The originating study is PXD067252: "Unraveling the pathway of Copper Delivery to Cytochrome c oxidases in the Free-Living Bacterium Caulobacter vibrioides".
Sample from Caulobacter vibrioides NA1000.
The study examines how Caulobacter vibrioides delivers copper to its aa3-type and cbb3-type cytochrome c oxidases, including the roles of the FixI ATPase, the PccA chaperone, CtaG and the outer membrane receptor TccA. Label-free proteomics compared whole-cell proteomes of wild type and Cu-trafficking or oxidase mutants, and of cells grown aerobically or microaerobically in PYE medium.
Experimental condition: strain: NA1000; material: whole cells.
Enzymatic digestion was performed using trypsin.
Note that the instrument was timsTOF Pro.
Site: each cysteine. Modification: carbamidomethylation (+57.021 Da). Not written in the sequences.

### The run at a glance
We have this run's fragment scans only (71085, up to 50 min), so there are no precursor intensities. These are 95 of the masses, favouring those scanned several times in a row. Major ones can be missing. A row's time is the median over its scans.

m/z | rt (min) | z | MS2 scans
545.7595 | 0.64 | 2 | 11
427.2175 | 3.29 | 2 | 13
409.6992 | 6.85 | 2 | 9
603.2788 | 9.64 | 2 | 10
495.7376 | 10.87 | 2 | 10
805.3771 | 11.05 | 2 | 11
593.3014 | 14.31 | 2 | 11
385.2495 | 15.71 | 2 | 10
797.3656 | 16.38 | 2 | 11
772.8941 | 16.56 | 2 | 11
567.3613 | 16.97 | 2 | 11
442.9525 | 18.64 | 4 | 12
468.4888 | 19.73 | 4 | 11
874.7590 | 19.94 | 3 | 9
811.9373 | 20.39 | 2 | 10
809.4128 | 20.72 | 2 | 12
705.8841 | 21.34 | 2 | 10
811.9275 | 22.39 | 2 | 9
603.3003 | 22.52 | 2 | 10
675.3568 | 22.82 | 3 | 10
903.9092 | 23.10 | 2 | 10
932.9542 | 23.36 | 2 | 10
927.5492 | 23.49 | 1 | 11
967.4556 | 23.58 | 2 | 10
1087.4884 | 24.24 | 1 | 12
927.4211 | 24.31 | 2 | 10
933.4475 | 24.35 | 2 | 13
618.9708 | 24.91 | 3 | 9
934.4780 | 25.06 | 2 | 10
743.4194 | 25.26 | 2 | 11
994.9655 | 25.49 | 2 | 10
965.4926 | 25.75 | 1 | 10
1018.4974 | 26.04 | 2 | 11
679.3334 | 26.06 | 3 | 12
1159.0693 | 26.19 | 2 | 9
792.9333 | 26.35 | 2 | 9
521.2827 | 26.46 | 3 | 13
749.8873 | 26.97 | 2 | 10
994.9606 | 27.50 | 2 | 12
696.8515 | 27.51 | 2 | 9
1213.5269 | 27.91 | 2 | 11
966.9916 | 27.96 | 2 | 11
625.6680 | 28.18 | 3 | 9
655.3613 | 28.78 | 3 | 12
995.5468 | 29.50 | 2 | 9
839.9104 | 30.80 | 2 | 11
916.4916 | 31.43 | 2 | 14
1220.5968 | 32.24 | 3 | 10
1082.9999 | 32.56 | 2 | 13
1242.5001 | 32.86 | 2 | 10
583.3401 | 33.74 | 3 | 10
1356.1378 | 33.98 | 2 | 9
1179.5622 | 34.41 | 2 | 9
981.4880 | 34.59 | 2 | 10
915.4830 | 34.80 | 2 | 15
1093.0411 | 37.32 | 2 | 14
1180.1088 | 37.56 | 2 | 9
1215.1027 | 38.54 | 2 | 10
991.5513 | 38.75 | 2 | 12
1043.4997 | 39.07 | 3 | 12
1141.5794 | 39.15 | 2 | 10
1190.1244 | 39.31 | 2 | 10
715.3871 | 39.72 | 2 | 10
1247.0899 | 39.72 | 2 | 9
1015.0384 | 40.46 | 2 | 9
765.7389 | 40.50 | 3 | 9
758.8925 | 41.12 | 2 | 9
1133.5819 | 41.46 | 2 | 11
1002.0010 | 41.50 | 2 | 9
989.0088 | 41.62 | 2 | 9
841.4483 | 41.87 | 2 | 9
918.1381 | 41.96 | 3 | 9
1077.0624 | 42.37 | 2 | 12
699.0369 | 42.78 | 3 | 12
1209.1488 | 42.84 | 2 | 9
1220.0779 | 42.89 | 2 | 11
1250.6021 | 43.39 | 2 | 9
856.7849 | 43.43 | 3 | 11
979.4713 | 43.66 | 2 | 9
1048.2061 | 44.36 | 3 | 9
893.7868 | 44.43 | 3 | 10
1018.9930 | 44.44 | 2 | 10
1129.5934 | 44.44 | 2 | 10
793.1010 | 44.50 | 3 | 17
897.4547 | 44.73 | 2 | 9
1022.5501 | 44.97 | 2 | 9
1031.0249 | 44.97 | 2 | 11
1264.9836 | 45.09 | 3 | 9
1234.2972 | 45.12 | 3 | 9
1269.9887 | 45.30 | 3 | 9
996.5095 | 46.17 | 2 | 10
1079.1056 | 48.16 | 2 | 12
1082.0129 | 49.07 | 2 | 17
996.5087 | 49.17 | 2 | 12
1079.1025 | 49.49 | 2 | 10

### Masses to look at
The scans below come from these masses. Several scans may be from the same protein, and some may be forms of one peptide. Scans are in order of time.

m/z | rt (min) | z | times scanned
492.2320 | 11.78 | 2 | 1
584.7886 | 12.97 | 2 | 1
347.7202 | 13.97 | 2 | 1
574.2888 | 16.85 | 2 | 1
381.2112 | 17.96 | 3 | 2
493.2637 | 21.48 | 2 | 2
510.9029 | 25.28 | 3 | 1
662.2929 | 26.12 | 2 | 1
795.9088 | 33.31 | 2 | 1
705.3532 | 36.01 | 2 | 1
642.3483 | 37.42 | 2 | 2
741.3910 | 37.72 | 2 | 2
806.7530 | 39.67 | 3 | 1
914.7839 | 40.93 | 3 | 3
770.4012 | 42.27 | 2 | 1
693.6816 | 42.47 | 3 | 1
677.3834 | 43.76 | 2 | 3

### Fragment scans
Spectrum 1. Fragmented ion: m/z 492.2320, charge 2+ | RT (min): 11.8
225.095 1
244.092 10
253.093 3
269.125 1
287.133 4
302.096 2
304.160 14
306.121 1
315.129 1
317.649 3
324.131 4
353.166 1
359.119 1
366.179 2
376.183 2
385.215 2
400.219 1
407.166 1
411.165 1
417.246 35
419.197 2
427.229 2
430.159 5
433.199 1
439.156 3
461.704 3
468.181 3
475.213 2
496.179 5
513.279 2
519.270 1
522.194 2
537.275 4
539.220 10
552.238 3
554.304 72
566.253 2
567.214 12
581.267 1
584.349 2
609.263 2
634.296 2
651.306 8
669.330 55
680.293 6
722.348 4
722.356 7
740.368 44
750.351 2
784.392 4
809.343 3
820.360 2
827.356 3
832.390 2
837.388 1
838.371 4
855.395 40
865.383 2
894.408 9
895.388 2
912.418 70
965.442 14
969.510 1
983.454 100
Assignment: AGDADHIER (0.99)
Protein: Riboflavin biosynthesis protein RibD (CCNA_00929, A0A0H3C5Y7)
Fragment assignments: b3 244.092, DH internal 253.093, y2-NH3 287.133, DAD internal 302.096, y2 304.160, b4 315.129, ADH internal 324.131, GDAD internal 359.119, DHI internal 366.179, y3-NH3 400.219, y3 417.246, y7-H2O++ 419.197, b5 430.159, DADH internal 439.156, y4-NH3 537.275, a6 539.220, y4 554.304, b6 567.214, y5 669.330, b7 680.293, y6-H2O 722.356, y6 740.368, b8 809.343, y7-H2O 837.388, y7-NH3 838.371, y7 855.395, y8-H2O 894.408, y8-NH3 895.388, y8 912.418, parent 983.454

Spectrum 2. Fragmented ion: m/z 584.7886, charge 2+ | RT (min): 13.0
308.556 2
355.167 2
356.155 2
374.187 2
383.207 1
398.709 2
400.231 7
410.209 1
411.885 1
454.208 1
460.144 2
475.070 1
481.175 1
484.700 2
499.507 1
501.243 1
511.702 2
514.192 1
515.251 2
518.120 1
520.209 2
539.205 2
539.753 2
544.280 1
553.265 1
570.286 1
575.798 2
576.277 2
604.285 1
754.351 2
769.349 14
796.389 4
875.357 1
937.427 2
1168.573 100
Assignment: SERPSPDAPGR (0.90)
Protein: DNA ligase (ATP) (CCNA_03725, A0A0H3CCB2)
Fragment assignments: b3-H2O 355.167, b3-NH3 356.155, y4-NH3 383.207, y8++ 398.709, y4 400.231, y5 515.251, parent-NH3++ 576.277, b7 769.349, y8 796.389, b9 937.427, parent 1168.573

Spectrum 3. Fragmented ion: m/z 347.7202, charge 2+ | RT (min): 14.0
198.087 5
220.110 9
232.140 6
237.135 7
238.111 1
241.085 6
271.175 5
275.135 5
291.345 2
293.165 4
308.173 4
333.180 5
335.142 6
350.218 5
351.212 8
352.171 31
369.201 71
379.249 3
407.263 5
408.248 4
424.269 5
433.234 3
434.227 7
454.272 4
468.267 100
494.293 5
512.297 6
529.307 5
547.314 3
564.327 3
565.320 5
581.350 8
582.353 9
Assignment: unknown

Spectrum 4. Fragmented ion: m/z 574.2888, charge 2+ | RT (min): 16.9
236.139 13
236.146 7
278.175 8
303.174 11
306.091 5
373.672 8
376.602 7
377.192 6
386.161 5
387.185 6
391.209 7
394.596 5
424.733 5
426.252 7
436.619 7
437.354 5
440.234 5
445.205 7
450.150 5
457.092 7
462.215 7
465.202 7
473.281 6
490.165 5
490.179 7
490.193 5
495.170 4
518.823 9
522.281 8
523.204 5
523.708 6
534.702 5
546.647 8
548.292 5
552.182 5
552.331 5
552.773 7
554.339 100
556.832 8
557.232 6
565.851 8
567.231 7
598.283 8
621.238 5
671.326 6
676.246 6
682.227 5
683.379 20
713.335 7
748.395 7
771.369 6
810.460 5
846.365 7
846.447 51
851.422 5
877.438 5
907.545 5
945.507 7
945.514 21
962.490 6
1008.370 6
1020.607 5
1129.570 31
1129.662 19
Assignment: DSVYEPGRPK (0.90)
Protein: DNA ligase (ATP) (CCNA_03725, A0A0H3CCB2)
Fragment assignments: b4 465.202, y5 554.339, y6 683.379, y7 846.447, y8 945.514

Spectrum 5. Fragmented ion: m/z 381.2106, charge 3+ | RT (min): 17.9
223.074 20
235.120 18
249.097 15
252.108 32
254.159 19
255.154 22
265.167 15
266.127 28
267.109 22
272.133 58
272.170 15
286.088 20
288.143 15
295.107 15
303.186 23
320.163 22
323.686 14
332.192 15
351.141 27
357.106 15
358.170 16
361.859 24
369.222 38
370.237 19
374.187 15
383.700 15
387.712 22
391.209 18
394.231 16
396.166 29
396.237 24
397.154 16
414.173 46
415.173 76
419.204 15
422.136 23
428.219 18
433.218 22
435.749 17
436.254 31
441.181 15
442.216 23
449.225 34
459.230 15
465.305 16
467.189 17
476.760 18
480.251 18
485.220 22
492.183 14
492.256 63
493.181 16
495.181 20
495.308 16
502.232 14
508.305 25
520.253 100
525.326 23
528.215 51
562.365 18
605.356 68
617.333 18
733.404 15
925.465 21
Assignment: RDFTPRPPR (0.99)
Protein: DEAD-box RNA helicase-like protein (CCNA_01546, A0A0H3C896)
Fragment assignments: y2-H2O 254.159, b2 272.133, y2 272.170, y3 369.222, a3 391.209, b3 419.204, y7++ 435.749, a4 492.256, b4-H2O 502.232, y4-NH3 508.305, b4 520.253, y4 525.326, y5-NH3 605.356

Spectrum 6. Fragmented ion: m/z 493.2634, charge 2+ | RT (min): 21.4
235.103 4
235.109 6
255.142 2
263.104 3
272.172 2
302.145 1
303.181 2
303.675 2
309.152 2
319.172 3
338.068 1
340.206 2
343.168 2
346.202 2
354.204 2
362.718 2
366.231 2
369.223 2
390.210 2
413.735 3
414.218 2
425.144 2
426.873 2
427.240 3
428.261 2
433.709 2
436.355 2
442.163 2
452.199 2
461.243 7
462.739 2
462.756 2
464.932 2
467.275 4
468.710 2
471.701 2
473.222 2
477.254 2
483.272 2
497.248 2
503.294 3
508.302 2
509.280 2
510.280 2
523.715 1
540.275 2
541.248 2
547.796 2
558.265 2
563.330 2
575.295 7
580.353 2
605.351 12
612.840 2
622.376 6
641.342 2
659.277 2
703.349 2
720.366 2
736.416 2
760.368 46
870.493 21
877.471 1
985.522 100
Relative to scan 5, this peptide measures about 156.10 Da lighter. The peaks in common include that scan's y2 and y3. Shifted by that mass: that scan's b3 to 263.104 (b2 here).
Assignment: DFTPRPPR (0.98)
Protein: DEAD-box RNA helicase-like protein (CCNA_01546, A0A0H3C896)
Fragment assignments: a2 235.109, y2-NH3 255.142, b2 263.104, y2 272.172, y5-NH3++ 303.181, b5++ 309.152, y3 369.223, y7-NH3++ 427.240, y4-NH3 508.302, y5-NH3 605.351, y5 622.376, y7 870.493, parent 985.522

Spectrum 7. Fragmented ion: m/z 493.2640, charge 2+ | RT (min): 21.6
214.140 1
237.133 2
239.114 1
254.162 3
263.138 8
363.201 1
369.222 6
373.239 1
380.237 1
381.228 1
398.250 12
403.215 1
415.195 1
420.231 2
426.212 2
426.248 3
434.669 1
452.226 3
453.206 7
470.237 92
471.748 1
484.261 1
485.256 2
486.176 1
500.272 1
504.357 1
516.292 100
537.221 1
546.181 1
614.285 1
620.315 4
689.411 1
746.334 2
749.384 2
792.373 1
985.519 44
Assignment: none found

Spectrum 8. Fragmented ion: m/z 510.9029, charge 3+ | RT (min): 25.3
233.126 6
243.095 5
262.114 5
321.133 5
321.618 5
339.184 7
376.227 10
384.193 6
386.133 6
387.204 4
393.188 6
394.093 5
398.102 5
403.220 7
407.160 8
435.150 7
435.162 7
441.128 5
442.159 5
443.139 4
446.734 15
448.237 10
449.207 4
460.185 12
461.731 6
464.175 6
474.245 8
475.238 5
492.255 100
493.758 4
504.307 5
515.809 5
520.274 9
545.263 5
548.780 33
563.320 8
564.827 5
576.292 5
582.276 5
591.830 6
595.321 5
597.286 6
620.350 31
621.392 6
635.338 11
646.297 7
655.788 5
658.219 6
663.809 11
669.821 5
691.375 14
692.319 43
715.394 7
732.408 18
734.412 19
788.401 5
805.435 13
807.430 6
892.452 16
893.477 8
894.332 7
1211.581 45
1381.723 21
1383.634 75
Assignment: FGDDGFSNAKPYGR (0.99)
Protein: DEAD-box RNA helicase-like protein (CCNA_01546, A0A0H3C896)
Fragment assignments: y7++ 403.220, b4 435.150, y8++ 446.734, y4-H2O 474.245, y4-NH3 475.238, y4 492.255, y9++ 520.274, y10++ 548.780, y11-H2O++ 597.286, y5 620.350, y12++ 663.809, y13++ 692.319, y7-NH3 788.401, y7 805.435, y8 892.452, b9-NH3 894.332, y11 1211.581, y13 1383.634

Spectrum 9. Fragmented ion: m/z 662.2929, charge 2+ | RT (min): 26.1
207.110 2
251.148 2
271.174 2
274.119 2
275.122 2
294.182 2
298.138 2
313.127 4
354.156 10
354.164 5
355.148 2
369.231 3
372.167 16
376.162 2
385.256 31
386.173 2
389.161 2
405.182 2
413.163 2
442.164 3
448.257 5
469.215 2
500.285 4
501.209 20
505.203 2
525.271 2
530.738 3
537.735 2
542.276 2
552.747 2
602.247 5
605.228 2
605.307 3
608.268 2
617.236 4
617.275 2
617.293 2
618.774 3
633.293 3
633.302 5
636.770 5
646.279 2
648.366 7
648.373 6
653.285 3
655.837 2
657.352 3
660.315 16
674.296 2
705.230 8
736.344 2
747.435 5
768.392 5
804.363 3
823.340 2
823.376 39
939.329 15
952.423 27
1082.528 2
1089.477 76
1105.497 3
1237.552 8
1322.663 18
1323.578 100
Assignment: SFHEYCDPLR (0.99)
Protein: DNA polymerase III subunit epsilon (dnaQ, A0A0H3C3K6)
Fragment assignments: a2 207.110, y2-NH3 271.174, b3-H2O 354.156, b3 372.167, y3 385.256, y4 500.285, b4 501.209, y9++ 618.774, parent-H2O++ 653.285, y5 660.315, y6 823.376, b7 939.329, y7 952.423, y8 1089.477, parent 1323.578

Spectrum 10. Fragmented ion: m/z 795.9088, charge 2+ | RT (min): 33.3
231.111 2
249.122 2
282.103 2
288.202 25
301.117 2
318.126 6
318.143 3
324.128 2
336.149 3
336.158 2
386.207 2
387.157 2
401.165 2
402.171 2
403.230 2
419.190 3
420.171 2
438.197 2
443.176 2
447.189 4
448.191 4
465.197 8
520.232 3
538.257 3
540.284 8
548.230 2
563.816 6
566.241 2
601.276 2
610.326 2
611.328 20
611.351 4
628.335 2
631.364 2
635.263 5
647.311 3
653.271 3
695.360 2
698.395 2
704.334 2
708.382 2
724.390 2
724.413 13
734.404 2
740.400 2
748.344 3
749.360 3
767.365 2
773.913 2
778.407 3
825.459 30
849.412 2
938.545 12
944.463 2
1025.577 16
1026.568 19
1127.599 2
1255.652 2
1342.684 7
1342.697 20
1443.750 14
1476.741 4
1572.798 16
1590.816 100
Assignment: FTSETSLTLAHDLR (0.99)
Protein: Riboflavin biosynthesis protein RibD (CCNA_00929, A0A0H3C5Y7)
Fragment assignments: b2-H2O 231.111, b2 249.122, y2 288.202, b3-H2O 318.143, AHD internal 324.128, b3 336.158, y3-NH3 386.207, y3 403.230, b4-H2O 447.189, b4 465.197, y4 540.284, b5-H2O 548.230, y10++ 563.816, b5 566.241, y5 611.328, y11++ 628.335, b6-H2O 635.263, b6 653.271, y6 724.413, b7-H2O 748.344, y7 825.459, b8-H2O 849.412, y8 938.545, y9 1025.577, y11 1255.652, y12 1342.697, y13 1443.750, parent 1590.816

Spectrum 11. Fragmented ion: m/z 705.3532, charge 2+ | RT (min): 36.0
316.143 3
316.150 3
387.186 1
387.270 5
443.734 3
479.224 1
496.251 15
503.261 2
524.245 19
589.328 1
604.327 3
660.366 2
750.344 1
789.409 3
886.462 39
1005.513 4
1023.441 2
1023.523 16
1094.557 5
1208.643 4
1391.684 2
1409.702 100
Assignment: SDLAHPEASDLVR (0.99)
Protein: Riboflavin biosynthesis protein RibD (CCNA_00929, A0A0H3C5Y7)
Fragment assignments: b3 316.150, b4 387.186, y3 387.270, y8++ 443.734, a5 496.251, y9-H2O++ 503.261, b5 524.245, y5 589.328, y11++ 604.327, y6 660.366, b7 750.344, y7 789.409, y8 886.462, y9-H2O 1005.513, b10 1023.441, y9 1023.523, y10 1094.557, parent 1409.702

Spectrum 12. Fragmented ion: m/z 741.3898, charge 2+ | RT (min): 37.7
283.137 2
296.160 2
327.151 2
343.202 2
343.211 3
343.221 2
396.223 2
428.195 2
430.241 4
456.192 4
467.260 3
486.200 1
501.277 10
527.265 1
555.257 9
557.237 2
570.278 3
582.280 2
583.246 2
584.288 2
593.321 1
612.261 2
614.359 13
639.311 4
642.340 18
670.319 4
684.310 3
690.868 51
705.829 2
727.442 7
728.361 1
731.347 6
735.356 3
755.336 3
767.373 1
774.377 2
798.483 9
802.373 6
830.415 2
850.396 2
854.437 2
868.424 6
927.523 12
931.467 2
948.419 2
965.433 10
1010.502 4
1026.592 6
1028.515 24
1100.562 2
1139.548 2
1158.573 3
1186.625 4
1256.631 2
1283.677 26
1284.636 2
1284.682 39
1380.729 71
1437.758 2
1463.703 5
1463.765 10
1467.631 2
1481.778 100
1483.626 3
Assignment: TPPCVEAILASPAR (0.99)
Protein: Riboflavin biosynthesis protein RibD (CCNA_00929, A0A0H3C5Y7)
Fragment assignments: b3 296.160, y3 343.211, a4 428.195, y4 430.241, b4 456.192, PCVE internal 486.200, y5 501.277, a5 527.265, b5 555.257, PCVEA internal 557.237, y6 614.359, y12++ 642.340, PCVEAI internal 670.319, b6 684.310, y13++ 690.868, y7 727.442, b7 755.336, y8 798.483, b8 868.424, y9 927.523, y10 1026.592, y11 1186.625, y12 1283.677, y12 iso1 1284.682, y13 1380.729, parent 1481.778

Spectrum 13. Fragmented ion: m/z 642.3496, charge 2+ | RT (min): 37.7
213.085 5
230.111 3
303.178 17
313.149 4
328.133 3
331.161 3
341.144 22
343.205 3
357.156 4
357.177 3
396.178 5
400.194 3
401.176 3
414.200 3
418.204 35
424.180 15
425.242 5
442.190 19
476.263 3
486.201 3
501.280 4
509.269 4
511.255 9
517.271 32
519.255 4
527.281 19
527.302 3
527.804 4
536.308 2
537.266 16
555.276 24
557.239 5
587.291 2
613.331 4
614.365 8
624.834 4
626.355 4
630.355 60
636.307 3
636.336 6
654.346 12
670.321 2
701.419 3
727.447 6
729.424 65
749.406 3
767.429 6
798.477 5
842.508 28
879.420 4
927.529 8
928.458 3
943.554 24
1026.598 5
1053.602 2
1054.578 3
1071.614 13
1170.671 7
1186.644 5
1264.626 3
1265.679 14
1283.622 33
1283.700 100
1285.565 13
Compared with scan 12, this peptide measures about 198.08 Da lighter. The peaks in common include scan 12's y3, y5, y6, y7, y8, y9, y10 and y11.
Assignment: PCVEAILASPAR (0.85)
Protein: Riboflavin biosynthesis protein RibD (CCNA_00929, A0A0H3C5Y7)
Fragment assignments: y3 343.205, b3 357.156, b4 486.201, y5 501.280, b5 557.239, y6 614.365, b6 670.321, y7 727.447, y8 798.477, y9 927.529, y10 1026.598, y11 1186.644

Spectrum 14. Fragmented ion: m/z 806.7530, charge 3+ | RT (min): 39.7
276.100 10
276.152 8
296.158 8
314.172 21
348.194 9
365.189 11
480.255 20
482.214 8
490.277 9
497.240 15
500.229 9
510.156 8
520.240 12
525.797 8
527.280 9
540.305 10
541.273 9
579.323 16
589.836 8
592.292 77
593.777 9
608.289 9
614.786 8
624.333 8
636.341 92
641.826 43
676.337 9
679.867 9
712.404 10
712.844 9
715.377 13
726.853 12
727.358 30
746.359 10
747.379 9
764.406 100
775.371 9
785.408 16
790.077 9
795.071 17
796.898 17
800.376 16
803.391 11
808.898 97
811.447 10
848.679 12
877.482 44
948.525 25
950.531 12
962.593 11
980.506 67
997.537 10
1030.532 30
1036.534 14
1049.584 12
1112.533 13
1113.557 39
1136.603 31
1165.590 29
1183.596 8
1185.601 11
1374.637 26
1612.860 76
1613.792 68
Assignment: ALELTHSTGAMAVSTAIQGVYAAR (0.90)
Protein: DNA polymerase III subunit epsilon (dnaQ, A0A0H3C3K6)
Fragment assignments: b3-H2O 296.158, b3 314.172, y4 480.255, y5 579.323, b12++ 592.292, y6 636.341, b13++ 641.826, b14-H2O++ 676.337, b15-H2O++ 726.853, y7-NH3 747.379, y7 764.406, y8 877.482, y9 948.525, y10 1049.584, b11 1112.533, b23-H2O++ 1113.557, y11 1136.603

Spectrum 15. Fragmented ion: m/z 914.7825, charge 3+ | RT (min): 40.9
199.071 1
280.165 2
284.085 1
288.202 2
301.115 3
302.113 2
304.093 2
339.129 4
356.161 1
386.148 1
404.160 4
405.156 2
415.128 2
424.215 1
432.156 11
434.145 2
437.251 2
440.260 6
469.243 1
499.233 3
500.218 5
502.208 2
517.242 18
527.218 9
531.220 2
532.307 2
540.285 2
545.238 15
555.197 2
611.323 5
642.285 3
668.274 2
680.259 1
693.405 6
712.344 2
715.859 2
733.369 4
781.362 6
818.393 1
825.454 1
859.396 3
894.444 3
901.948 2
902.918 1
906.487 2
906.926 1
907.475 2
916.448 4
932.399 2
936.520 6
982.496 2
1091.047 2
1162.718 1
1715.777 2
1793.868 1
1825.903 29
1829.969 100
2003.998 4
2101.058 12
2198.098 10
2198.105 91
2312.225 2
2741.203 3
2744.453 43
Relative to scan 10, this peptide measures about 1151.52 Da heavier. Shared peaks include scan 10's y2, y4, y5 and y7.
Assignment: QGDMIPPPGASTFTSETSLTLAHDLR (0.90)
Protein: Riboflavin biosynthesis protein RibD (CCNA_00929, A0A0H3C5Y7)
Fragment assignments: b3-NH3 284.085, y2 288.202, b3 301.115, GDM internal 304.093, a4 404.160, b4-NH3 415.128, b4 432.156, a5 517.242, b5-H2O 527.218, y4 540.285, b5 545.238, y5 611.323, b6 642.285, b8-H2O 818.393, y7 825.454, y17-H2O++ 916.448, y21-NH3++ 1091.047, y19 2003.998, y20 2101.058, y21 2198.105

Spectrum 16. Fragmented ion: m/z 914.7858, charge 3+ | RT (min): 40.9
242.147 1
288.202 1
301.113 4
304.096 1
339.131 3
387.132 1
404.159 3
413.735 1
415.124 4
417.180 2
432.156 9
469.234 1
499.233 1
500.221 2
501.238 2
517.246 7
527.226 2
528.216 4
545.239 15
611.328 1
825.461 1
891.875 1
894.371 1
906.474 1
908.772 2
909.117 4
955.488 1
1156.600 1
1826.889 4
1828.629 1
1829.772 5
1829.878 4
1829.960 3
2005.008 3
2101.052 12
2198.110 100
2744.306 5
The same precursor as scan 15 and at about the same time. Shared peaks include that scan's b3, b4, b5, y2, y5, y7, y20 and y21.
Assignment: QGDMIPPPGASTFTSETSLTLAHDLR (0.90)
Protein: Riboflavin biosynthesis protein RibD (CCNA_00929, A0A0H3C5Y7)
Fragment assignments: y2 288.202, b3 301.113, GDM internal 304.096, a4 404.159, b4-NH3 415.124, GDMI internal 417.180, b4 432.156, a5 517.246, b5-H2O 527.226, b5-NH3 528.216, b5 545.239, y5 611.328, y7 825.461, parent-H2O+++ 908.772, parent-NH3+++ 909.117, y20 2101.052, y21 2198.110

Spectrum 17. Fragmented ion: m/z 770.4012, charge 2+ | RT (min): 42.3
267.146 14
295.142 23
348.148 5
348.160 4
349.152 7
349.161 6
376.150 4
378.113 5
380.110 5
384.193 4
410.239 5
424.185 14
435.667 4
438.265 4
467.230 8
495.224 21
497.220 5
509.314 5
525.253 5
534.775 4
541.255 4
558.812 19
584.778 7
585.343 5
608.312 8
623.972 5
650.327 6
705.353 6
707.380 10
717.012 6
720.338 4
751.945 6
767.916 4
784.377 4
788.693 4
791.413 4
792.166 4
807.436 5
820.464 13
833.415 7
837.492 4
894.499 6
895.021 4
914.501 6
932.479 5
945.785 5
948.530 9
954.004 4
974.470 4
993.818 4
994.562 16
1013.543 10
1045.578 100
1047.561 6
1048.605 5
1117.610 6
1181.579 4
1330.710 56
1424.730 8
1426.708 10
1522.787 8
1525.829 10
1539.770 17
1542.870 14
Assignment: FFEAPGALVFANTR (0.99)
Protein: DEAD-box RNA helicase-like protein (CCNA_01546, A0A0H3C896)
Fragment assignments: a2 267.146, b2 295.142, b3 424.185, a4 467.230, b4 495.224, y11++ 558.812, y5 608.312, y6 707.380, b7 720.338, y7 820.464, b8 833.415, b9 932.479, y9 948.530, y10 1045.578

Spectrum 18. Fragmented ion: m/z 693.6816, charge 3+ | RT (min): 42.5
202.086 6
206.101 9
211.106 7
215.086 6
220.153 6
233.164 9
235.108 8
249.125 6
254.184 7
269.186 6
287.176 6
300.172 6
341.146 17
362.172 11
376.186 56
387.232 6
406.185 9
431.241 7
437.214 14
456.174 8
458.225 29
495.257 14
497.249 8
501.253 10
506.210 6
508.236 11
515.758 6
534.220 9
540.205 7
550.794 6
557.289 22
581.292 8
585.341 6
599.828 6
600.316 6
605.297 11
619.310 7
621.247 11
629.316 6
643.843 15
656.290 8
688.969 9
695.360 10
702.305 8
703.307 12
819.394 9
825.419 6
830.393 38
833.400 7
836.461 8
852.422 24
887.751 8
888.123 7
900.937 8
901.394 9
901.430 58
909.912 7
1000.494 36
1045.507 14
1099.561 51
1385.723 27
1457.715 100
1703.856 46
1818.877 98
Assignment: FLDFVGDSVVVAHNAAFDR (0.99)
Protein: DNA polymerase III subunit epsilon (dnaQ, A0A0H3C3K6)
Fragment assignments: a2 233.164, DFV internal 362.172, b3 376.186, y3 437.214, y11++ 599.828, y7 830.393, y16++ 852.422, y17-H2O++ 900.937, y8 901.430, y9 1000.494, y10 1099.561, y14 1457.715, y16 1703.856, y17 1818.877

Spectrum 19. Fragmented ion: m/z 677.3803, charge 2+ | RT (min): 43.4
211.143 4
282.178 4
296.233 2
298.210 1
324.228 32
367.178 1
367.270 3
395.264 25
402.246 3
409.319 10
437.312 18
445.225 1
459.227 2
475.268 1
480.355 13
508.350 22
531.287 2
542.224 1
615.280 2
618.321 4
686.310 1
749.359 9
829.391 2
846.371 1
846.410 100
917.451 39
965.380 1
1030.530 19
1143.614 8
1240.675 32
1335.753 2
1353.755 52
Assignment: PILIAGSGQPCIK (0.85)
Fragment assignments: b2 211.143, a3 296.233, LIA internal 298.210, b3 324.228, a4 409.319, b4 437.312, y9++ 459.227, a5 480.355, b5 508.350, y8-NH3 829.391, y8 846.410, y9 917.451, y10 1030.530, y11 1143.614, parent 1353.755

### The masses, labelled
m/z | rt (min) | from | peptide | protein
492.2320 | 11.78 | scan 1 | AGDADHIER | Riboflavin biosynthesis protein RibD (A0A0H3C5Y7)
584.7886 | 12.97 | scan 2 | SERPSPDAPGR | DNA ligase (ATP) (A0A0H3CCB2)
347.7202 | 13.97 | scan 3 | no label | -
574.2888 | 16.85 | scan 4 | DSVYEPGRPK | DNA ligase (ATP) (A0A0H3CCB2)
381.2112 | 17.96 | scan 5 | RDFTPRPPR | DEAD-box RNA helicase-like protein (A0A0H3C896)
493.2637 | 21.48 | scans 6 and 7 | DFTPRPPR | DEAD-box RNA helicase-like protein (A0A0H3C896)
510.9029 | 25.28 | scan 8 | FGDDGFSNAKPYGR | DEAD-box RNA helicase-like protein (A0A0H3C896)
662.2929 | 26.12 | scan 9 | SFHEYCDPLR | dnaQ
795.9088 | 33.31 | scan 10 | FTSETSLTLAHDLR | Riboflavin biosynthesis protein RibD (A0A0H3C5Y7)
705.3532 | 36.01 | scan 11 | SDLAHPEASDLVR | Riboflavin biosynthesis protein RibD (A0A0H3C5Y7)
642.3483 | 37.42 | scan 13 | PCVEAILASPAR | Riboflavin biosynthesis protein RibD (A0A0H3C5Y7)
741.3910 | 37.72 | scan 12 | TPPCVEAILASPAR | Riboflavin biosynthesis protein RibD (A0A0H3C5Y7)
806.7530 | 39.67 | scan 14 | ALELTHSTGAMAVSTAIQGVYAAR | dnaQ
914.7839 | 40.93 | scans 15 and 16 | QGDMIPPPGASTFTSETSLTLAHDLR | Riboflavin biosynthesis protein RibD (A0A0H3C5Y7)
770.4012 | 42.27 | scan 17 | FFEAPGALVFANTR | DEAD-box RNA helicase-like protein (A0A0H3C896)
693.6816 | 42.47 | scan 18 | FLDFVGDSVVVAHNAAFDR | dnaQ
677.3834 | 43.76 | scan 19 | PILIAGSGQPCIK | -

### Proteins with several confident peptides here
- Scans 1, 10, 11, 12, 13, 15 and 16: 6 peptides of Riboflavin biosynthesis protein RibD (CCNA_00929, A0A0H3C5Y7). These scans cover residues 94-107, 139-151, 180-205 and 315-323 of its 331 residues.
- Scans 2 and 4: 2 peptides of DNA ligase (ATP) (CCNA_03725, A0A0H3CCB2). These scans cover residues 195-205 and 390-399 of its 541 residues.
- Scans 5, 6, 8 and 17: 4 peptides of DEAD-box RNA helicase-like protein (CCNA_01546, A0A0H3C896). These scans cover residues 240-253, 555-563 and 604-617 of its 741 residues.
- Scans 9, 14 and 18: 3 peptides of DNA polymerase III subunit epsilon (dnaQ, A0A0H3C3K6). These scans cover residues 39-48, 78-96 and 174-197 of its 237 residues.